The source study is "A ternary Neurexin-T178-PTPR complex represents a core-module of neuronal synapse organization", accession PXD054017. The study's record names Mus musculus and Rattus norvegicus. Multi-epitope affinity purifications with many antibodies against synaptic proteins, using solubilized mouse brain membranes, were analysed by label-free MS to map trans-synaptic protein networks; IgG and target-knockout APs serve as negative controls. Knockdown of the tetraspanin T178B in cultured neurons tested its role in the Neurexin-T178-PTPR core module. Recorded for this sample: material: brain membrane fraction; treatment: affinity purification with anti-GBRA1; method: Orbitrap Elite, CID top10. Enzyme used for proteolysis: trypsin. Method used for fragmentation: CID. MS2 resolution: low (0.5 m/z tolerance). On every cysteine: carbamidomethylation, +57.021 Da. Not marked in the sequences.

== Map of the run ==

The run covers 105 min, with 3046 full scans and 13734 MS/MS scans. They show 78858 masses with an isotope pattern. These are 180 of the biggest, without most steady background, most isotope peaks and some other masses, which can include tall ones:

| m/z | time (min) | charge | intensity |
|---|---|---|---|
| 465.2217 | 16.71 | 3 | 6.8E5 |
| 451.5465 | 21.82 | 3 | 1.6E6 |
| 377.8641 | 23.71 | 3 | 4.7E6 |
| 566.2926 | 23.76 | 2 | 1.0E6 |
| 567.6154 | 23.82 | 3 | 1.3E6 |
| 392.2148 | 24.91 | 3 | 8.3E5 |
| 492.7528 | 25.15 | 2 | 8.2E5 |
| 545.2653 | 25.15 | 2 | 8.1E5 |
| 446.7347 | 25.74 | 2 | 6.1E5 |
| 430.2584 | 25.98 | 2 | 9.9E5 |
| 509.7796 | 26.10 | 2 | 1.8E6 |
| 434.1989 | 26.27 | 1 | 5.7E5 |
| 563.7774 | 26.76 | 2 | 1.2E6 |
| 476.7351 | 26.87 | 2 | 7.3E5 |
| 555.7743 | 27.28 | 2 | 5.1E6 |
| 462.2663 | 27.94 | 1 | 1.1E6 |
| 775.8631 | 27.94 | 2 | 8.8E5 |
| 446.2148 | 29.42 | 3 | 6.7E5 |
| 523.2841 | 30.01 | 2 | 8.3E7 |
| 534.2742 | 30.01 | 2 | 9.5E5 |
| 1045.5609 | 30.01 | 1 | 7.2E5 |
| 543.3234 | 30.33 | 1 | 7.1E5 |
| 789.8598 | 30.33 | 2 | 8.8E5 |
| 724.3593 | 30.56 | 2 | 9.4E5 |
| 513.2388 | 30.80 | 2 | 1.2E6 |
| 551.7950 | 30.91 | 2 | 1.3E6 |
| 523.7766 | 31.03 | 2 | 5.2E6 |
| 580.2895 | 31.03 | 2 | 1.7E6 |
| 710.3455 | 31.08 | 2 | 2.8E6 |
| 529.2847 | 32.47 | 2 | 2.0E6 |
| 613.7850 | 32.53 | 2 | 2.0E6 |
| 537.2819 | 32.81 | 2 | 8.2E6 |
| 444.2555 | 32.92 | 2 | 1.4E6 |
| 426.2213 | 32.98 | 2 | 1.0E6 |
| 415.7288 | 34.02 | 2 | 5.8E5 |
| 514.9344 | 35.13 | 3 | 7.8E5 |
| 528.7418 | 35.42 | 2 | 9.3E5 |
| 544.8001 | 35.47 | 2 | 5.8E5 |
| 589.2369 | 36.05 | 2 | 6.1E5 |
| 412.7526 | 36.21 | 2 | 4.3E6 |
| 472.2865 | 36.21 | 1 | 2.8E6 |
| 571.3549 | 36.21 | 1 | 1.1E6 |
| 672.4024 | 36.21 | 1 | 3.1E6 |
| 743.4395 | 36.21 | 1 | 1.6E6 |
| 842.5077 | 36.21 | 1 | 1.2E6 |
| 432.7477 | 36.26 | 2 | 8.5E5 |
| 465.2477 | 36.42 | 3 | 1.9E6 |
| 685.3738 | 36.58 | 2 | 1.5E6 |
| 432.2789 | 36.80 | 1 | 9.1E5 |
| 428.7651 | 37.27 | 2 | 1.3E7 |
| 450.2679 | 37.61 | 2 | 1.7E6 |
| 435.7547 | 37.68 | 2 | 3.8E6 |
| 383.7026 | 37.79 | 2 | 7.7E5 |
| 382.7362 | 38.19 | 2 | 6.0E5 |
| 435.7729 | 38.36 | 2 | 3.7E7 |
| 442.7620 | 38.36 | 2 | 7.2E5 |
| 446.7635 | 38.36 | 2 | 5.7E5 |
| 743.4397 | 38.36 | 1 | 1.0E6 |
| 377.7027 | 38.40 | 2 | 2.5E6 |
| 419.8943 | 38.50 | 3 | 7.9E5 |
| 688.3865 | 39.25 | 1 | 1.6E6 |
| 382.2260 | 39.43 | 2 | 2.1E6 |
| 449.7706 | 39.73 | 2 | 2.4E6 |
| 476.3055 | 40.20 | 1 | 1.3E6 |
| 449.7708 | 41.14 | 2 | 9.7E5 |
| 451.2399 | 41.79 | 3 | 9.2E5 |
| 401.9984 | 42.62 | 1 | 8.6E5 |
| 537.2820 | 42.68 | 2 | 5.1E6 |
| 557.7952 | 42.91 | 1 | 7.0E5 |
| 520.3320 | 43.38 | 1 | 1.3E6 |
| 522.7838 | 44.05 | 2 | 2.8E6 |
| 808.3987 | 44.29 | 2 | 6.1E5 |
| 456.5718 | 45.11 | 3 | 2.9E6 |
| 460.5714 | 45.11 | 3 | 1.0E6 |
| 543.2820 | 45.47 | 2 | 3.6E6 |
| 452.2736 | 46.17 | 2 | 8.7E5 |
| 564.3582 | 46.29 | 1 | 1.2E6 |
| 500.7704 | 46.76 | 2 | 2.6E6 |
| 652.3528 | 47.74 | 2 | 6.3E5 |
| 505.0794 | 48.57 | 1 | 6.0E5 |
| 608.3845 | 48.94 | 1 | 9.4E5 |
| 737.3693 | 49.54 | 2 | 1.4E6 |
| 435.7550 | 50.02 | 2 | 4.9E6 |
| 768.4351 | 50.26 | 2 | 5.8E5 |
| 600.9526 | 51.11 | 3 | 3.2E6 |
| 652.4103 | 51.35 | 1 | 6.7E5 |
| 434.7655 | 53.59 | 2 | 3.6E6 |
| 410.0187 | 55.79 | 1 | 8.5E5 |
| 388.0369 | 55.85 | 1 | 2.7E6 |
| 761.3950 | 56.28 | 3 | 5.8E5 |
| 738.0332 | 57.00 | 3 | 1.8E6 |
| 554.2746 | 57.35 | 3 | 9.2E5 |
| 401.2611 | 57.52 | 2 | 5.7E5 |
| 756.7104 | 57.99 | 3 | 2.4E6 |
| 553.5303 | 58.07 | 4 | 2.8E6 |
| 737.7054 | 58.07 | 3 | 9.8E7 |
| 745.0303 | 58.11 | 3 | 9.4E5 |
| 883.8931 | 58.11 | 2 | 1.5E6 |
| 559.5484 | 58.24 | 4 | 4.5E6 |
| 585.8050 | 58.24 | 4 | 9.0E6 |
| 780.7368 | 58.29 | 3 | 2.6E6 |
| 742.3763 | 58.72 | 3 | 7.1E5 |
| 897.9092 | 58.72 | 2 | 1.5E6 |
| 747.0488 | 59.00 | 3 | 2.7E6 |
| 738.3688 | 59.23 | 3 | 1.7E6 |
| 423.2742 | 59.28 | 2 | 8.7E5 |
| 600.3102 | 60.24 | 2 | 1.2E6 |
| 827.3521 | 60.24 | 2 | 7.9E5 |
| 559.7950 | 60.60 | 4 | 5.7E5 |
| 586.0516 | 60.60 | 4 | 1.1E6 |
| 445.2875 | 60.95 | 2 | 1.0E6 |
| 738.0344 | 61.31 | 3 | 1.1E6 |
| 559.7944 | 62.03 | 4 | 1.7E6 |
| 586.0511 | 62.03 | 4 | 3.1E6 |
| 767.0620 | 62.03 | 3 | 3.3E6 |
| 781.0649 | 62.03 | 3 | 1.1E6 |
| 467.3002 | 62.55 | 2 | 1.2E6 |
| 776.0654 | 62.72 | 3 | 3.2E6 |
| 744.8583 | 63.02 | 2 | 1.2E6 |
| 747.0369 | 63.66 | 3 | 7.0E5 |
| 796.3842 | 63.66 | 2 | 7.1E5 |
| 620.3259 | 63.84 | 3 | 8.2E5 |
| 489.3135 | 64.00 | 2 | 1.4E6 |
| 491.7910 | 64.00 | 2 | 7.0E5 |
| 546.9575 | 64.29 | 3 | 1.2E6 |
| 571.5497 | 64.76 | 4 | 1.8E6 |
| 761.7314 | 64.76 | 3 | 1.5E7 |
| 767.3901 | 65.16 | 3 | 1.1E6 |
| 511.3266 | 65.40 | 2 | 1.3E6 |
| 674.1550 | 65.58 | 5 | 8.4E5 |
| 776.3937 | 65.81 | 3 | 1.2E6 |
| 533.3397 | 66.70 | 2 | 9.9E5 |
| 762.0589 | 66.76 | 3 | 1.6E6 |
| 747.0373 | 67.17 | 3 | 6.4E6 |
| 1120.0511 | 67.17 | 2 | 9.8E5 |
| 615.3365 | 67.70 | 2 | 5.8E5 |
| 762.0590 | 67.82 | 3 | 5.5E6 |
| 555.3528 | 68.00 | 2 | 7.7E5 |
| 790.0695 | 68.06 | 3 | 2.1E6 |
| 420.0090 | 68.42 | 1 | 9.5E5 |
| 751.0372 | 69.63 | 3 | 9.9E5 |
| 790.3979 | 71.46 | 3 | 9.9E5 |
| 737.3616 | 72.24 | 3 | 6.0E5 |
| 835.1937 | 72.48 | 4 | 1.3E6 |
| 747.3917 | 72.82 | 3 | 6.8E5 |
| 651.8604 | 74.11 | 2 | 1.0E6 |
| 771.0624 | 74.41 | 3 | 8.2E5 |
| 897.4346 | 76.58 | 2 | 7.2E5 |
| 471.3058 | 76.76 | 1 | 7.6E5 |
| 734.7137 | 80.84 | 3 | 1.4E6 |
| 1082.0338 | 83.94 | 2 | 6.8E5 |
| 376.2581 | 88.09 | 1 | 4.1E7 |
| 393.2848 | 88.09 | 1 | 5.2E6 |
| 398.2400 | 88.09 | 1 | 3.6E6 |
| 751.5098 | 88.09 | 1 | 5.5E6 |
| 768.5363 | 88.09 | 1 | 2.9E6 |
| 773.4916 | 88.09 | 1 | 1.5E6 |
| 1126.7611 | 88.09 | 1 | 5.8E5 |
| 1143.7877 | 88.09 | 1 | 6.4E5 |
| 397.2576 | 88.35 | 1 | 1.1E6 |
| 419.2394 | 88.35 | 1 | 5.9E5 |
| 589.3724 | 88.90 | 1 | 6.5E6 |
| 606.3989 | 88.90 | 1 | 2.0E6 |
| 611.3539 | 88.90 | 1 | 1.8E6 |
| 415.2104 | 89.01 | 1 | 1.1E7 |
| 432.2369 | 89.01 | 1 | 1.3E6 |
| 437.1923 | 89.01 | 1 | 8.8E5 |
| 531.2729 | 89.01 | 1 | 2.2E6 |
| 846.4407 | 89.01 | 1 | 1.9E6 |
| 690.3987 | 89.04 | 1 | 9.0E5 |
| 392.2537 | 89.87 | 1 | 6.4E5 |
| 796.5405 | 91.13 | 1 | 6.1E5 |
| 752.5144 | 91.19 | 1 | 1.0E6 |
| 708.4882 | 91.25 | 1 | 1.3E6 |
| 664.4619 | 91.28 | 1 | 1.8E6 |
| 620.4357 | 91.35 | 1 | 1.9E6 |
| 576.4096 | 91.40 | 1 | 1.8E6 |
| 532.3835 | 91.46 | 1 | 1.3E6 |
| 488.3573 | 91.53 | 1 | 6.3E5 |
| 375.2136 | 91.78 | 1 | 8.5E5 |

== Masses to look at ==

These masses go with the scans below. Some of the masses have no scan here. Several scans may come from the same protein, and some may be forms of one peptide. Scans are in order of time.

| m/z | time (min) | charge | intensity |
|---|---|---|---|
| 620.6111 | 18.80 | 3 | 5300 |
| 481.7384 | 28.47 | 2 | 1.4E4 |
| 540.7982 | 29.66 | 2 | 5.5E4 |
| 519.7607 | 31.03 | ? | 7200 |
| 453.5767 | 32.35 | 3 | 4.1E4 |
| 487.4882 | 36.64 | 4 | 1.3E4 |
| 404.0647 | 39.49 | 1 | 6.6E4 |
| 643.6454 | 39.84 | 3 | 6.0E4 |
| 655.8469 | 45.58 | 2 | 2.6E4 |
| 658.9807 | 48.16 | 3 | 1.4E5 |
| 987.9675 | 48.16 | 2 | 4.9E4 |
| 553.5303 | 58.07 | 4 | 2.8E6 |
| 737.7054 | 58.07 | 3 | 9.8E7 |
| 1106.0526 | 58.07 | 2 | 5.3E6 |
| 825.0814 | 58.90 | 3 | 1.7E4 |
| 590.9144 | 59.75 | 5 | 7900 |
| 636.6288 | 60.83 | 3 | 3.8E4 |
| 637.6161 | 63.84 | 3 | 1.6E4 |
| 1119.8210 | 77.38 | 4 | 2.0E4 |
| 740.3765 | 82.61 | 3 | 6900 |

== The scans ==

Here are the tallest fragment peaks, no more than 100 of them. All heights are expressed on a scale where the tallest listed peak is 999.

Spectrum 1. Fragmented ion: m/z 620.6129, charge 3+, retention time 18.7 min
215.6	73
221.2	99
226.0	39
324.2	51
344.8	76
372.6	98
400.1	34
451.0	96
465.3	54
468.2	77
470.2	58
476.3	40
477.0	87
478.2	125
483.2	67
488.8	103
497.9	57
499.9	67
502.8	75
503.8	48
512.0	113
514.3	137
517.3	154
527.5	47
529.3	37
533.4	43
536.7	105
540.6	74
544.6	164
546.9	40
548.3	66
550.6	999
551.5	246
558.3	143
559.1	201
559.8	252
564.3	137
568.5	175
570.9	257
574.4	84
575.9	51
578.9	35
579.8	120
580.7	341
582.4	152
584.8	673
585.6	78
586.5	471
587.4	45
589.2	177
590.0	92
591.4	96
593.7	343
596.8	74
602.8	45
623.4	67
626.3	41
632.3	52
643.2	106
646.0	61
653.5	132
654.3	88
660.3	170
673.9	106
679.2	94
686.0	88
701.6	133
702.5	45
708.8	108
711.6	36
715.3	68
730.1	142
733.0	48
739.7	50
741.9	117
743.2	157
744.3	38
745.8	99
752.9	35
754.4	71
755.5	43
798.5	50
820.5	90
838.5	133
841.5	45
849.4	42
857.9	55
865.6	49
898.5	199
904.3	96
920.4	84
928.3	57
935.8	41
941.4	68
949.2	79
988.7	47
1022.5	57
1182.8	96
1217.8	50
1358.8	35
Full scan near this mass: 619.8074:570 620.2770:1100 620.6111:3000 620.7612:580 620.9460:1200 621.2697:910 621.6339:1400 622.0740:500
Suggested sequence: unidentified

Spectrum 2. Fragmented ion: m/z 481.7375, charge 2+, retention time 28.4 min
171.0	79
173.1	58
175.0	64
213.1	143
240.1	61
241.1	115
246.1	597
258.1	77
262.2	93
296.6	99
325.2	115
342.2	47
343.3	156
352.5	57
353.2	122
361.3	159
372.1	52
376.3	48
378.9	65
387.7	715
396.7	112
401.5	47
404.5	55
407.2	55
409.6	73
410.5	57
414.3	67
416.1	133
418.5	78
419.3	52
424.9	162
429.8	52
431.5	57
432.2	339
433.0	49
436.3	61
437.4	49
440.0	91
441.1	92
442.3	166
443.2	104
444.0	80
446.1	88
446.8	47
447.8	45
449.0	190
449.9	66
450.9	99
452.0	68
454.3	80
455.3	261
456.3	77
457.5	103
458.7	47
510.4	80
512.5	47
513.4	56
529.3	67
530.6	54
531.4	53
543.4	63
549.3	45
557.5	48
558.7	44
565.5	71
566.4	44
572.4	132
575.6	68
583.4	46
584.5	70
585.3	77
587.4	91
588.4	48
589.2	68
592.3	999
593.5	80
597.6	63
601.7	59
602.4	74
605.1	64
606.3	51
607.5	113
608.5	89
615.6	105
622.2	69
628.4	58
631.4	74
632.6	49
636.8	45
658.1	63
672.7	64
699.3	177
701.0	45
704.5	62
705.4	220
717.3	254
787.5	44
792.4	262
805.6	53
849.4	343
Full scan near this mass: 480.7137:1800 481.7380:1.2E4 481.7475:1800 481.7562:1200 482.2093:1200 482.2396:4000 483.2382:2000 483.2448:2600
Suggested sequence: [+27.9949]-AASPSFQAR
Certainty: 0.85
From: Multiple C2 and transmembrane domain-containing protein 1 (Mctp1, E9PV86)
Peaks accounted for:
m/z 171.0: b_2
m/z 175.0: y_1
m/z 240.1: b_3-H2O
m/z 246.1: y_2
m/z 258.1: b_3
m/z 353.2: y_6²⁺
m/z 387.7: y_7-H2O²⁺
m/z 396.7: y_7²⁺
m/z 432.2: y_8²⁺
m/z 442.3: b_5
m/z 589.2: b_6
m/z 699.3: b_7-H2O
m/z 705.4: y_6
m/z 717.3: b_7
m/z 792.4: y_7

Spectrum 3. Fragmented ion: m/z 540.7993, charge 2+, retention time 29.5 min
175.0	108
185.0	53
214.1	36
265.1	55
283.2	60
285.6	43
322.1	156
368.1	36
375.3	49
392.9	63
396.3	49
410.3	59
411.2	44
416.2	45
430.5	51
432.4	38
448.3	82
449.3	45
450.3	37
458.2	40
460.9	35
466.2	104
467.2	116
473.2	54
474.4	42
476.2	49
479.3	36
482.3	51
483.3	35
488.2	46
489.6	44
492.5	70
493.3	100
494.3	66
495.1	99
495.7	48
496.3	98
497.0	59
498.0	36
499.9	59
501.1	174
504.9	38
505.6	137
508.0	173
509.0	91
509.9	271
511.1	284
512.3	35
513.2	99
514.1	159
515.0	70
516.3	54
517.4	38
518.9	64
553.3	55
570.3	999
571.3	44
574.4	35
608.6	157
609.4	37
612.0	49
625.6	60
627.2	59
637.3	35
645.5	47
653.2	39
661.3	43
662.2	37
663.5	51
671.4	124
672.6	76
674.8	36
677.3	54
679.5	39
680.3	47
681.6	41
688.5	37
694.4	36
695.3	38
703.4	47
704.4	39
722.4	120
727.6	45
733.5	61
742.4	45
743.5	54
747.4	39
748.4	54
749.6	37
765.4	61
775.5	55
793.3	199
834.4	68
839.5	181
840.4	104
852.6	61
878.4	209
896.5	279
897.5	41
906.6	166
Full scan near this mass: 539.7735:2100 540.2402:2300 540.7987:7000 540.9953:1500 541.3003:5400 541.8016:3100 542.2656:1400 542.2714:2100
Suggested sequence: [+27.9949]-RGPATPGGALR
Certainty: 0.90
From: Small integral membrane protein 39 (Smim39, A0A1B0GST8)
Peaks accounted for:
m/z 175.0: y_1
m/z 214.1: a_2
m/z 322.1: b_3-NH3
m/z 410.3: b_4
m/z 416.2: y_4
m/z 473.2: y_5
m/z 493.3: b_5-H2O
m/z 511.1: b_5
m/z 512.3: b_5 M+1
m/z 570.3: y_6
m/z 571.3: y_6 M+1
m/z 671.4: y_7
m/z 722.4: b_8
m/z 742.4: y_8
m/z 793.3: b_9
m/z 839.5: y_9
m/z 840.4: y_9 M+1
m/z 878.4: y_10-H2O or a_10
m/z 896.5: y_10
m/z 897.5: y_10 M+1
m/z 906.6: b_10

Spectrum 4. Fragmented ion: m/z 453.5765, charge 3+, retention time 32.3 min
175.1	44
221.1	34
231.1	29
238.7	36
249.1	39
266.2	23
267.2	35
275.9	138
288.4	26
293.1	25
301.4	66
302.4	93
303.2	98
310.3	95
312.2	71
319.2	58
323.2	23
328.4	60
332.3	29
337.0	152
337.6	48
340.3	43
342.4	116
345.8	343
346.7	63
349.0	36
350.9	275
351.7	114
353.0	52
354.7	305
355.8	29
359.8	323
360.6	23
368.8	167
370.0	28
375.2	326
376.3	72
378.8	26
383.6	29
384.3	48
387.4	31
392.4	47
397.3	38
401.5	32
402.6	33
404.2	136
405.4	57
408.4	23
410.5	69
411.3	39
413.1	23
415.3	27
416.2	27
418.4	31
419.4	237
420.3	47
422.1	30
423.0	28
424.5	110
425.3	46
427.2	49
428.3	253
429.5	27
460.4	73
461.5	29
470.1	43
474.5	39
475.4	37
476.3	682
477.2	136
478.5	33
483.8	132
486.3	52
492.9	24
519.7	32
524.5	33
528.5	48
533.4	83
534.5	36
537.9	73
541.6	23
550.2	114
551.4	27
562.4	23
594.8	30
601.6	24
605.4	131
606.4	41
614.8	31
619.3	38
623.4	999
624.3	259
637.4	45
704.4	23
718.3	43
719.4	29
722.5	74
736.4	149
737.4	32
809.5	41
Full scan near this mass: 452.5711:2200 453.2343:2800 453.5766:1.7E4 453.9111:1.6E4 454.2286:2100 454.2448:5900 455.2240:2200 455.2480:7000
Suggested sequence: [+27.9949]-QKHQSVFTVTR
Certainty: 0.55
Not ruled out: QK[+27.9949]HQSVFTVTR (prob. 0.30)
From: Complement C1q subcomponent subunit C (C1qc, Q02105)
Peaks accounted for, assuming the first:
m/z 175.1: y_1
m/z 275.9: b_4²⁺
m/z 303.2: y_5-H2O²⁺
m/z 310.3: b_5-H2O²⁺
m/z 359.8: b_6-H2O²⁺
m/z 368.8: b_6²⁺
m/z 375.2: y_3
m/z 376.3: y_3 M+1
m/z 404.2: b_3-H2O
m/z 422.1: b_3
m/z 476.3: y_4
m/z 477.2: y_4 M+1
m/z 483.8: b_8-H2O²⁺
m/z 550.2: b_4
m/z 551.4: b_4 M+1
m/z 623.4: y_5
m/z 624.3: y_5 M+1
m/z 637.4: b_5
m/z 722.5: y_6
m/z 736.4: b_6
m/z 737.4: b_6 M+1
m/z 809.5: y_7

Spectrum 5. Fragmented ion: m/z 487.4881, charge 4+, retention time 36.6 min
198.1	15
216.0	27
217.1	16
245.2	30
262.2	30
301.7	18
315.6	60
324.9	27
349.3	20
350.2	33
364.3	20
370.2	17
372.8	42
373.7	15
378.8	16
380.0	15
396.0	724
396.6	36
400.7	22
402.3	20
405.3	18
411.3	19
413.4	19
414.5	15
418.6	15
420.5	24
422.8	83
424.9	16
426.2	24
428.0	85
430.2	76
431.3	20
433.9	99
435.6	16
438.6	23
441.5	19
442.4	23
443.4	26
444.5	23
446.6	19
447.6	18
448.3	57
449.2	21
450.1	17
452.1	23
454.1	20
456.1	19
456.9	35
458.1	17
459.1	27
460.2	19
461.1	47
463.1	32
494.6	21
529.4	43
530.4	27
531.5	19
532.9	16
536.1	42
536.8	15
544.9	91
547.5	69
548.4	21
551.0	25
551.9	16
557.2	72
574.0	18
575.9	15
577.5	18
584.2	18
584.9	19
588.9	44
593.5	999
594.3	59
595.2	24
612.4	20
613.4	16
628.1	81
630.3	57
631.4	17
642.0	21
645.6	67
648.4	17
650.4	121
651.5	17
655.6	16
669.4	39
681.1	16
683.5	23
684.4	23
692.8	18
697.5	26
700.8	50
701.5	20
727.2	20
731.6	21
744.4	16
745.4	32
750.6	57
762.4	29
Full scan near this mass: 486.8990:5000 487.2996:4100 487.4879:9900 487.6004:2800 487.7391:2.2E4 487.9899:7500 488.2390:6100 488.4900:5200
Suggested sequence: FNSVVTNPQGHYNPSTGK
Certainty: 0.99
From: Complement C1q subcomponent subunit C (C1qc, Q02105)
Peaks accounted for:
m/z 262.2: b_2
m/z 396.0: y_11³⁺
m/z 428.0: y_12-H2O³⁺
m/z 433.9: y_12³⁺
m/z 448.3: b_4
m/z 449.2: b_4 M+1
m/z 544.9: y_10²⁺
m/z 593.5: y_11²⁺
m/z 650.4: y_12²⁺
m/z 762.4: b_7

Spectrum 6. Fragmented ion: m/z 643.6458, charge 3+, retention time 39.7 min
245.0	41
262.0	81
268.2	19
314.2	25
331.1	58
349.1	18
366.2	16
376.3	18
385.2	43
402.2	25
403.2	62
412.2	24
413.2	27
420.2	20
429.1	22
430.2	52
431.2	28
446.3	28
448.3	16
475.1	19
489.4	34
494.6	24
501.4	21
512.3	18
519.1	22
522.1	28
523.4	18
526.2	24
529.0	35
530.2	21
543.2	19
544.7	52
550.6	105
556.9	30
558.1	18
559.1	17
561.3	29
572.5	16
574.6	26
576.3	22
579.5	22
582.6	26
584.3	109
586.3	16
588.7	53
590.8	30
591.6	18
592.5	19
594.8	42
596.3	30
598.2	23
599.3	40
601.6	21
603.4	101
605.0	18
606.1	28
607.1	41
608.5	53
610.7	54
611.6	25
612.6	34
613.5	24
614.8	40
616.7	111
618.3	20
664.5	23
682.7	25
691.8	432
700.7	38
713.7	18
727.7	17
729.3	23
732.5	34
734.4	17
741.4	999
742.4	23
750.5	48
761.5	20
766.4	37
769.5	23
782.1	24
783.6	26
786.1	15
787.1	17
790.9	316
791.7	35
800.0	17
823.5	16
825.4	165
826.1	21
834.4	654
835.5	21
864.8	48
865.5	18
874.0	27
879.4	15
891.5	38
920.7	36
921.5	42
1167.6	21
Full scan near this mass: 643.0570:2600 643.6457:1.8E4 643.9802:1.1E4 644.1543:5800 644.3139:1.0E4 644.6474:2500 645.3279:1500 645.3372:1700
Suggested sequence: FNSVVT[-18.0106]NPQGHYNPSTGK
Certainty: 0.75
From: Complement C1q subcomponent subunit C (C1qc, Q02105), if the peptide is right
Peaks accounted for:
m/z 262.0: b_2
m/z 331.1: b_3-H2O
m/z 489.4: y_5
m/z 550.6: y_16-H2O³⁺
m/z 584.3: y_11-H2O²⁺
m/z 603.4: y_6
m/z 691.8: y_13²⁺
m/z 741.4: y_14²⁺
m/z 766.4: y_7
m/z 790.9: y_15²⁺
m/z 825.4: y_16-H2O²⁺
m/z 834.4: y_16²⁺

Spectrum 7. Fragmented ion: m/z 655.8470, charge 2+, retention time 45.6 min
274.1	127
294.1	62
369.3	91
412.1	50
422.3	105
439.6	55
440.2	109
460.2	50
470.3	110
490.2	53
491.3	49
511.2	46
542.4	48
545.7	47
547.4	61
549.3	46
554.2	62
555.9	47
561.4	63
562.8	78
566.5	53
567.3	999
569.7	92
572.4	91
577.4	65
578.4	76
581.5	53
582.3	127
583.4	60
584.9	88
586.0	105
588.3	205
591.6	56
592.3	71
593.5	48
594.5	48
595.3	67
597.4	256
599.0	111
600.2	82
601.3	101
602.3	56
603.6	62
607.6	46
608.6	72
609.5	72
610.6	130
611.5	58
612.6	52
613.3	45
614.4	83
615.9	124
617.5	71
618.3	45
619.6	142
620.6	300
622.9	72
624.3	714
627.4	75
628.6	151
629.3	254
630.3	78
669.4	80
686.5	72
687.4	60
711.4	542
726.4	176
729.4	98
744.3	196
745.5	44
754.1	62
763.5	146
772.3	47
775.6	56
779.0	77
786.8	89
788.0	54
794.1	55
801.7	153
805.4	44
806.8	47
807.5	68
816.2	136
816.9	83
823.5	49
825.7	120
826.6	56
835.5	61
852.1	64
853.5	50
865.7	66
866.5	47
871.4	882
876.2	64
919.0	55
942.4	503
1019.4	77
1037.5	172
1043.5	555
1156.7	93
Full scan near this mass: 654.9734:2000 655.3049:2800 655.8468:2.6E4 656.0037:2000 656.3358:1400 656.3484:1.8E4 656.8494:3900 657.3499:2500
Suggested sequence: GPLTACSGPPVRV
Certainty: 0.99
From: Transmembrane protein 198 (Tmem198, Q8BG75)
Peaks accounted for:
m/z 274.1: y_2
m/z 369.3: b_4
m/z 422.3: b_5-H2O
m/z 440.2: b_5
m/z 470.3: y_4
m/z 549.3: y_5-H2O
m/z 567.3: y_5
m/z 597.4: b_12²⁺
m/z 624.3: y_6
m/z 711.4: y_7
m/z 726.4: b_8-H2O
m/z 744.3: b_8
m/z 853.5: y_8-H2O
m/z 871.4: y_8
m/z 942.4: y_9
m/z 1019.4: b_11-H2O
m/z 1037.5: b_11
m/z 1043.5: y_10
m/z 1156.7: y_11

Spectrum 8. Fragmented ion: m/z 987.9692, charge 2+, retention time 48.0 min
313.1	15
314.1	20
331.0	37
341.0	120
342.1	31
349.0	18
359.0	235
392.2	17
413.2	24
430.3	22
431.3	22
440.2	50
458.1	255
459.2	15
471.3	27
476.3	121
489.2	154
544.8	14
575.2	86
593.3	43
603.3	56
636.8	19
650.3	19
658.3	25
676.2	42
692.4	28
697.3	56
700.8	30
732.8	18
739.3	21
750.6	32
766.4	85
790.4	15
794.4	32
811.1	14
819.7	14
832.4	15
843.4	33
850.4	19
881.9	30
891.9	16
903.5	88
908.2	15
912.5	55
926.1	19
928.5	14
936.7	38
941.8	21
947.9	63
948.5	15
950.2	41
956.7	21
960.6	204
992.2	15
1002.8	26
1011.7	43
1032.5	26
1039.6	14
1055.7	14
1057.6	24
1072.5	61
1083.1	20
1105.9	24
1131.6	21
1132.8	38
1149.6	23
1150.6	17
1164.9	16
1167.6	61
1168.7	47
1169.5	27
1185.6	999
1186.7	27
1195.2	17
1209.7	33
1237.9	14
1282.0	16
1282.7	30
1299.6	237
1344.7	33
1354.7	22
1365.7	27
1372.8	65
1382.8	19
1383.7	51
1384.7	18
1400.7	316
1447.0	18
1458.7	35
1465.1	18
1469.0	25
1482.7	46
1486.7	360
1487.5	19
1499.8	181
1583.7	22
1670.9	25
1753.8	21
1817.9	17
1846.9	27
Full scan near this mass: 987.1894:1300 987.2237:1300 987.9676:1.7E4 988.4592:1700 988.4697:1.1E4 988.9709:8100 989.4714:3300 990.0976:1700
Suggested sequence: [+27.9949]-FNSVVTNPQGHYNPSTGK
Certainty: 0.85
From: Complement C1q subcomponent subunit C (C1qc, Q02105)
Peaks accounted for:
m/z 458.1: b_4-H2O
m/z 471.3: y_5-H2O
m/z 476.3: b_4
m/z 489.2: y_5
m/z 575.2: b_5
m/z 593.3: y_11²⁺
m/z 603.3: y_6
m/z 658.3: b_6-H2O
m/z 676.2: b_6
m/z 750.6: y_14²⁺
m/z 766.4: y_7
m/z 843.4: y_16²⁺
m/z 903.5: y_8
m/z 960.6: y_9
m/z 1072.5: b_10
m/z 1167.6: y_11-H2O
m/z 1168.7: y_11-H2O M+1
m/z 1185.6: y_11
m/z 1186.7: y_11 M+1
m/z 1209.7: b_11
m/z 1282.7: y_12-NH3
m/z 1299.6: y_12
m/z 1344.7: a_12
m/z 1354.7: b_12-H2O
m/z 1372.8: b_12
m/z 1383.7: y_13-NH3
m/z 1384.7: y_13-NH3 M+1
m/z 1400.7: y_13
m/z 1458.7: a_13
m/z 1482.7: y_14-NH3
m/z 1486.7: b_13
m/z 1499.8: y_14
m/z 1583.7: b_14
m/z 1670.9: b_15
m/z 1753.8: b_16-H2O

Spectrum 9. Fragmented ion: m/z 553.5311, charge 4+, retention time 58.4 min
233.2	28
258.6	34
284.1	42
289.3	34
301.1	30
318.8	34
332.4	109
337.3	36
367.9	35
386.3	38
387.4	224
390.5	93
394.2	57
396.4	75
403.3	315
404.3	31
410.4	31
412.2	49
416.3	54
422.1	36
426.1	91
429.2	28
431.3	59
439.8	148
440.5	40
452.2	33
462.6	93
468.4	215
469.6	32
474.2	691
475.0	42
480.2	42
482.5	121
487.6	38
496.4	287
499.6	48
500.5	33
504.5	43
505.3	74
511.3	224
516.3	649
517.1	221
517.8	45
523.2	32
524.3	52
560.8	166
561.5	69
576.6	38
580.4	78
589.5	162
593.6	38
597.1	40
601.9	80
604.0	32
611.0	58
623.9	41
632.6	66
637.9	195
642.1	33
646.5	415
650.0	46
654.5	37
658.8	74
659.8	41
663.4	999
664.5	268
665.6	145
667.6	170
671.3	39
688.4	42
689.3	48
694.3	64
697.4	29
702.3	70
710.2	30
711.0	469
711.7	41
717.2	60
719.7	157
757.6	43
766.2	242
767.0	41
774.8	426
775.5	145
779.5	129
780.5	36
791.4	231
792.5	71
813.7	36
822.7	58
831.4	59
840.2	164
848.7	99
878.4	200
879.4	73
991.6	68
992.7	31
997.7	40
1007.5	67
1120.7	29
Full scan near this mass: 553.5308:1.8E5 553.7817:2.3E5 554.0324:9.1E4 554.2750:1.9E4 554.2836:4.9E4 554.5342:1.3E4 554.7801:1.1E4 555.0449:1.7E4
Suggested sequence: LGEHNIDVLEGNEQFINAAK
Certainty: 0.99
From: Trypsin (P00761, Sus scrofa), a common contaminant
Peaks accounted for:
m/z 332.4: y_6²⁺
m/z 390.5: b_7²⁺
m/z 403.3: y_4
m/z 404.3: y_4 M+1
m/z 439.8: b_8²⁺
m/z 496.4: b_9²⁺
m/z 516.3: y_5
m/z 517.1: y_5 M+1
m/z 560.8: b_10²⁺
m/z 589.5: b_11²⁺
m/z 601.9: y_11-H2O²⁺
m/z 646.5: b_12²⁺
m/z 663.4: y_6
m/z 664.5: y_6 M+1
m/z 667.6: y_12²⁺
m/z 711.0: b_13²⁺
m/z 774.8: b_14²⁺ or y_14²⁺
m/z 779.5: b_7
m/z 780.5: b_7 M+1
m/z 791.4: y_7
m/z 792.5: y_7 M+1
m/z 848.7: b_15²⁺
m/z 878.4: b_8
m/z 879.4: b_8 M+1
m/z 991.6: b_9
m/z 992.7: b_9 M+1

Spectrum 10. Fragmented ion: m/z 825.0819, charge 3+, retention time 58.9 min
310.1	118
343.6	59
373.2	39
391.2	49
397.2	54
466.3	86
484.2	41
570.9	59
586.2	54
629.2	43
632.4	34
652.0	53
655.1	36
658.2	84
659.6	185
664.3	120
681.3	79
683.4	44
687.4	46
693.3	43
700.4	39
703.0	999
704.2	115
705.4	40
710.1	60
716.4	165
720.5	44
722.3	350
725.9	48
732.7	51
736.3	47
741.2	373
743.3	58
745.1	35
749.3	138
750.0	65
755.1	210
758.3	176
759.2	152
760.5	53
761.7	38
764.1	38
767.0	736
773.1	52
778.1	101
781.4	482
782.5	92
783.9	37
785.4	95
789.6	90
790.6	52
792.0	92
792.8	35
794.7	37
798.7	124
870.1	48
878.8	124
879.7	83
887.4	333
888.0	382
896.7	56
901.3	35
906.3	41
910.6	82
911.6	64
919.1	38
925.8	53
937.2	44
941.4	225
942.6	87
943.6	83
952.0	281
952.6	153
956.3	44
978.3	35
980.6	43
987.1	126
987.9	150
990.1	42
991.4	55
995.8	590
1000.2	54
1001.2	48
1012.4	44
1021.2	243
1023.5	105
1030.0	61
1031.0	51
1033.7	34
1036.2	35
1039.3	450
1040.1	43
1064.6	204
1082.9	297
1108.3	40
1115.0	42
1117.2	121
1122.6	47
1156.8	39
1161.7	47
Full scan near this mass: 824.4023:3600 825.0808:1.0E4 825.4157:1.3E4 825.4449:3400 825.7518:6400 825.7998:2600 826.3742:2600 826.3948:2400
Suggested sequence: [-17.0265]-QVVSSSEQLQSCQTEIIELRR
Certainty: 0.99
Peaks accounted for:
m/z 310.1: b_3
m/z 397.2: b_4
m/z 466.3: b_5-H2O
m/z 484.2: b_5
m/z 659.6: y_10²⁺
m/z 664.3: y_16³⁺
m/z 700.4: b_7
m/z 703.0: y_11²⁺
m/z 722.3: y_18³⁺
m/z 755.1: y_19³⁺
m/z 767.0: y_12²⁺
m/z 887.4: y_14²⁺
m/z 910.6: y_7-H2O
m/z 941.4: b_9
m/z 942.6: b_9 M+1
m/z 952.0: y_15²⁺
m/z 995.8: y_16²⁺
m/z 1039.3: y_17²⁺
m/z 1082.9: y_18²⁺

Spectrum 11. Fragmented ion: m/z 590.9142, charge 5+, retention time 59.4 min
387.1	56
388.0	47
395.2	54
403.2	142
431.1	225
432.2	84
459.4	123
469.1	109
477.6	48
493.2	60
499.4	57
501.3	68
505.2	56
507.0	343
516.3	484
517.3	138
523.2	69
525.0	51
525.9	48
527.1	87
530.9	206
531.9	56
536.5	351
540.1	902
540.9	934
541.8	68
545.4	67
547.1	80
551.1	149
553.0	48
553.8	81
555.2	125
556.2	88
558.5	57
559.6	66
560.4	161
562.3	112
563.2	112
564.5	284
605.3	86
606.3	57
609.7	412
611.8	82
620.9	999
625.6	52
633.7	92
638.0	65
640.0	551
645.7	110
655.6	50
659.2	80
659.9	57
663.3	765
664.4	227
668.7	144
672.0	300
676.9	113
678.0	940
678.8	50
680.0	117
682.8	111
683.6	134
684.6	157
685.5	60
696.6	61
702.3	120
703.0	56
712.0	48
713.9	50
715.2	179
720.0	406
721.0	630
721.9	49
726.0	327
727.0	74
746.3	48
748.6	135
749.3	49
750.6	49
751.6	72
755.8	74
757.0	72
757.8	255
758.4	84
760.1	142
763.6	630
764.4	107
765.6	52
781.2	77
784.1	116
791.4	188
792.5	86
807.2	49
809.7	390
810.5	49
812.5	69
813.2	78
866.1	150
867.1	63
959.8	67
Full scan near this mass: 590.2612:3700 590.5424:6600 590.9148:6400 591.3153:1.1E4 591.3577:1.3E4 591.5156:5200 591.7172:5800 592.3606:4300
Relative to scan 9, this peptide measures about 739.44 Da heavier. Shared peaks include scan 9's y_4, y_5, y_6 and y_7. Shifted by that mass, divided by the ion's charge: scan 9's b_7²⁺ to 760.1 (b_13²⁺ here), b_8²⁺ to 809.7 (b_14²⁺ here), b_9²⁺ to 866.1 (b_15²⁺ here).
Suggested sequence: SRIQVRLGEHNIDVLEGNEQFINAAK
Certainty: 0.90
From: Trypsin (P00761, Sus scrofa), a common contaminant
Peaks accounted for:
m/z 403.2: y_4
m/z 507.0: b_13³⁺
m/z 516.3: y_5
m/z 517.3: y_5 M+1
m/z 540.1: b_14³⁺
m/z 620.9: b_16³⁺
m/z 640.0: b_17³⁺
m/z 663.3: y_6
m/z 664.4: y_6 M+1
m/z 678.0: b_18³⁺
m/z 721.0: b_19³⁺
m/z 760.1: b_13²⁺
m/z 763.6: b_20³⁺
m/z 791.4: y_7
m/z 792.5: y_7 M+1
m/z 809.7: b_14²⁺
m/z 866.1: b_15²⁺

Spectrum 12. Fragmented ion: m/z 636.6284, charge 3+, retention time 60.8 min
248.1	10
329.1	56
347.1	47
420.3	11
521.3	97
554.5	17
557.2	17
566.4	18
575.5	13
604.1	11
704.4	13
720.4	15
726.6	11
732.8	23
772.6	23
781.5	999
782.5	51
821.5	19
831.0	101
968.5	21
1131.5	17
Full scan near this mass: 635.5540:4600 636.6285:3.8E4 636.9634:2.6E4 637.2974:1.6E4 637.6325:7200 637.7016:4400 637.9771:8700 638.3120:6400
Suggested sequence: unknown

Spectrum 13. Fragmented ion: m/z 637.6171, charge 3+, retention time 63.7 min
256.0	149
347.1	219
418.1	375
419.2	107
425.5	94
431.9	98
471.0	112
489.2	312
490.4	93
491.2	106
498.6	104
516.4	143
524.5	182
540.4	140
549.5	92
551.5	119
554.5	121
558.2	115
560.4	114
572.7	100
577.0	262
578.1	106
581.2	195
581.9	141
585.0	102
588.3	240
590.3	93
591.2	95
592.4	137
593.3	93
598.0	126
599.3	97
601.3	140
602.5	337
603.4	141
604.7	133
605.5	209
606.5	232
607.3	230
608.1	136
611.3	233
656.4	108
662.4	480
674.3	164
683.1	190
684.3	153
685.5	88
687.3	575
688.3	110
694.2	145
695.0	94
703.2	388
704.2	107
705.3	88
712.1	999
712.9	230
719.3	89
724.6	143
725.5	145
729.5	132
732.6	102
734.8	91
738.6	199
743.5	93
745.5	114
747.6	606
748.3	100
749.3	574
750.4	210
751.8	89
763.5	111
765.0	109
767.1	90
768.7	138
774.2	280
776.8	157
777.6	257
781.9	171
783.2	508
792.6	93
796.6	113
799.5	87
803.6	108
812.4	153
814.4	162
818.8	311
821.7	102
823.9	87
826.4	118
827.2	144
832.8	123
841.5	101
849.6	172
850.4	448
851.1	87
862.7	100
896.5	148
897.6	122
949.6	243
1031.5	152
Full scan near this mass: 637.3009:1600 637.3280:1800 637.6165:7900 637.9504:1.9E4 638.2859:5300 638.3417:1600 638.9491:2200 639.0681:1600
Suggested sequence: [+27.9949]-SCAAAGTECLISGWGNTK
Certainty: 0.70
Not ruled out: S[+27.9949]CAAAGTECLISGWGNTK (prob. 0.15)
From: Trypsin (P00761, Sus scrofa), a common contaminant
Peaks accounted for, assuming the first:
m/z 347.1: b_3
m/z 418.1: b_4
m/z 489.2: b_5
m/z 490.4: b_5 M+1
m/z 605.5: y_5
m/z 662.4: y_6
m/z 712.1: y_13²⁺
m/z 747.6: y_14²⁺
m/z 749.3: y_7
m/z 750.4: y_7 M+1
m/z 783.2: y_15²⁺
m/z 818.8: y_16²⁺

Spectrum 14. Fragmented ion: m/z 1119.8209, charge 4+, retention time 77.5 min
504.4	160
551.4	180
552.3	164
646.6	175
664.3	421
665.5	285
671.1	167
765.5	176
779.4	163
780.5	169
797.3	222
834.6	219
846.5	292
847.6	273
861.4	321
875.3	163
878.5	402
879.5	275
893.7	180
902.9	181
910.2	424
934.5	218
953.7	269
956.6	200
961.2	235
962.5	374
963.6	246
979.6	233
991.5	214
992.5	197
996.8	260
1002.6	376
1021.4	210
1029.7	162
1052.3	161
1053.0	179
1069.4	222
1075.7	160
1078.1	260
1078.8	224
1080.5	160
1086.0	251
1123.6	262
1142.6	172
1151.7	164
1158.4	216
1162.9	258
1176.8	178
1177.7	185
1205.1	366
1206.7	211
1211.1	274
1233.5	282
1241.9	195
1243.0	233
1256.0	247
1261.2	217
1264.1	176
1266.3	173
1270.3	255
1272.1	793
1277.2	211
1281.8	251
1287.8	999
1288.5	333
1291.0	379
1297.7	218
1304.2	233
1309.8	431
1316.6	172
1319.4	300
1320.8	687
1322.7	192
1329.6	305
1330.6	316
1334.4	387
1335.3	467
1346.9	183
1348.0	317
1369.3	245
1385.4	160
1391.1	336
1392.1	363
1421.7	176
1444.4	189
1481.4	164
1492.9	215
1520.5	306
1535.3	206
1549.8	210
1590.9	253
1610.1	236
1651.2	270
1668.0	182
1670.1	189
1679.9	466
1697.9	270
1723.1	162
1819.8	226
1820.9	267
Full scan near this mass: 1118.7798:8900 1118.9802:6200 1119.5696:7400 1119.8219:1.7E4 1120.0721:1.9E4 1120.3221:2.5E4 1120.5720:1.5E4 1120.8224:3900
Suggested sequence: LGEHNIDVLEGNEQFINAAKIITHPNFNGNTLDN[+0.9840]DIMLIK
Certainty: 0.45
Not ruled out: LGEHNIDVLEGNEQFINAAKIITHPNFN[+0.9840]GNTLDNDIMLIK (prob. 0.25); LGEHNIDVLEGNEQFINAAKIITHPNFNGN[+0.9840]TLDNDIMLIK (prob. 0.05); LGEHNIDVLEGNEQFINAAKIITHPN[+0.9840]FNGNTLDNDIMLIK (prob. 0.05)
From: Trypsin (P00761, Sus scrofa), a common contaminant
Peaks accounted for, assuming the first:
m/z 504.4: y_4
m/z 551.4: b_5
m/z 664.3: b_6
m/z 779.4: b_7
m/z 878.5: b_8
m/z 879.5: b_8 M+1
m/z 962.5: y_8
m/z 963.6: y_8 M+1
m/z 991.5: b_9
m/z 1029.7: y_18²⁺
m/z 1075.7: y_9
m/z 1142.6: y_20²⁺
m/z 1162.9: y_31³⁺
m/z 1176.8: y_10
m/z 1177.7: b_11
m/z 1206.7: y_21²⁺
m/z 1272.1: y_34³⁺
m/z 1291.0: y_11
m/z 1309.8: y_35³⁺
m/z 1329.6: b_24²⁺
m/z 1348.0: y_12
m/z 1391.1: y_25²⁺
m/z 1651.2: b_30²⁺
m/z 1723.1: y_15
m/z 1819.8: y_16
m/z 1820.9: y_16 M+1

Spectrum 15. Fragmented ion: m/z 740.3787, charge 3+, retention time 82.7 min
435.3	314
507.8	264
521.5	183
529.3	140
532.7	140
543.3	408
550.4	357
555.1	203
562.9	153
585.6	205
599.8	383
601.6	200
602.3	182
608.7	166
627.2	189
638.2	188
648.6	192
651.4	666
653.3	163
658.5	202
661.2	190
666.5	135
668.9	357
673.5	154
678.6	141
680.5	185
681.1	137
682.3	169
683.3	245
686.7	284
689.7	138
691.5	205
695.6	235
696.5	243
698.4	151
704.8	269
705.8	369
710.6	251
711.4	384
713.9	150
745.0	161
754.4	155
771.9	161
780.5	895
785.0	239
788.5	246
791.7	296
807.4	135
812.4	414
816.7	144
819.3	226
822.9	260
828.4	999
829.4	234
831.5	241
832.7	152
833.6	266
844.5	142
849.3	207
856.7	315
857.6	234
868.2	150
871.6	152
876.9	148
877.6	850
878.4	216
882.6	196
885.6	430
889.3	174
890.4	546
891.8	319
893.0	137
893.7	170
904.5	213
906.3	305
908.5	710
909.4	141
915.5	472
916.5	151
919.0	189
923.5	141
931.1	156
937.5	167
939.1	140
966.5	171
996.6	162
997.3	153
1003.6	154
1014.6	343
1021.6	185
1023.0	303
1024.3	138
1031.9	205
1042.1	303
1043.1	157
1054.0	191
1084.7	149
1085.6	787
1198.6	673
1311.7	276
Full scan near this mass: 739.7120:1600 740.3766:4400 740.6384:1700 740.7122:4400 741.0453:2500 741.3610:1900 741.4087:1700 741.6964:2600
Suggested sequence: KS[+27.9949]DLEANVEALIQETDFLR
Certainty: 0.45
Not ruled out: [+27.9949]-KSDLEANVEALIQETDFLR (prob. 0.15); K[+27.9949]SDLEANVEALIQETDFLR (prob. 0.10)
Peaks accounted for, assuming the first:
m/z 435.3: y_3
m/z 507.8: b_9²⁺
m/z 543.3: b_10²⁺
m/z 550.4: y_4
m/z 599.8: b_11²⁺
m/z 651.4: y_5
m/z 711.4: b_13-H2O²⁺
m/z 780.5: y_6
m/z 785.0: b_14²⁺
m/z 885.6: b_8
m/z 908.5: y_7
m/z 909.4: y_7 M+1
m/z 931.1: y_16²⁺
m/z 966.5: b_17²⁺
m/z 996.6: b_9-H2O
m/z 1014.6: b_9
m/z 1021.6: y_8
m/z 1023.0: b_18²⁺
m/z 1085.6: b_10
m/z 1198.6: b_11
m/z 1311.7: b_12

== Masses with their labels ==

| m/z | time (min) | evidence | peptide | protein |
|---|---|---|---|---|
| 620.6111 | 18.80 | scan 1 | unknown | - |
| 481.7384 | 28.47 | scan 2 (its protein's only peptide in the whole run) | [+27.9949]-AASPSFQAR | Mctp1 (rests on one peptide) |
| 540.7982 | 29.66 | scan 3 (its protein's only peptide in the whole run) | [+27.9949]-RGPATPGGALR | Smim39 (rests on one peptide) |
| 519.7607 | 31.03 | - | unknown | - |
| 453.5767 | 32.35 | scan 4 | [+27.9949]-QKHQSVFTVTR (site uncertain) | C1qc |
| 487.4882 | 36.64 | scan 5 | FNSVVTNPQGHYNPSTGK | C1qc |
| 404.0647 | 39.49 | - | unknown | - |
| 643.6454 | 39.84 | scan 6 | FNSVVT[-18.0106]NPQGHYNPSTGK (uncertain) | C1qc, if the peptide is right |
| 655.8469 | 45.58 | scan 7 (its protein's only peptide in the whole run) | GPLTACSGPPVRV | Tmem198 (rests on one peptide) |
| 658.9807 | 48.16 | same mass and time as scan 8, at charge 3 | [+27.9949]-FNSVVTNPQGHYNPSTGK | C1qc |
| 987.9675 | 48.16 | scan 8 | [+27.9949]-FNSVVTNPQGHYNPSTGK | C1qc |
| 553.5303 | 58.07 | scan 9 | LGEHNIDVLEGNEQFINAAK | Trypsin (P00761) of Sus scrofa, a contaminant |
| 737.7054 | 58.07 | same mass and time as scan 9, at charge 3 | LGEHNIDVLEGNEQFINAAK | Trypsin (P00761) of Sus scrofa, a contaminant |
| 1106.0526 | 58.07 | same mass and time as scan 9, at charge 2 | LGEHNIDVLEGNEQFINAAK | Trypsin (P00761) of Sus scrofa, a contaminant |
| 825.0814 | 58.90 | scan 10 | [-17.0265]-QVVSSSEQLQSCQTEIIELRR | - |
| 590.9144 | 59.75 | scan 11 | SRIQVRLGEHNIDVLEGNEQFINAAK | Trypsin (P00761) of Sus scrofa, a contaminant |
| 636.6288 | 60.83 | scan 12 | unknown | - |
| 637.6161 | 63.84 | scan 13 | [+27.9949]-SCAAAGTECLISGWGNTK (site uncertain) | Trypsin (P00761) of Sus scrofa, a contaminant |
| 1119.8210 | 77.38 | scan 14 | LGEHNIDVLEGNEQFINAAKIITHPNFNGNTLDN[+0.9840]DIMLIK (site uncertain) | Trypsin (P00761) of Sus scrofa, a contaminant |
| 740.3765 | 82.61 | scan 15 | KS[+27.9949]DLEANVEALIQETDFLR (only a guess) | - |

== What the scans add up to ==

- Scans 4, 5 and 8: 2 peptides of Complement C1q subcomponent subunit C (C1qc, Q02105). These scans cover residues 117-127 and 141-158 of its 246 residues. Scan 6 may belong here too.
- Scans 9, 11, 13 and 14: 4 peptides of Trypsin (P00761, Sus scrofa), a common contaminant. These scans cover residues 52-97 and 116-133 of its 231 residues.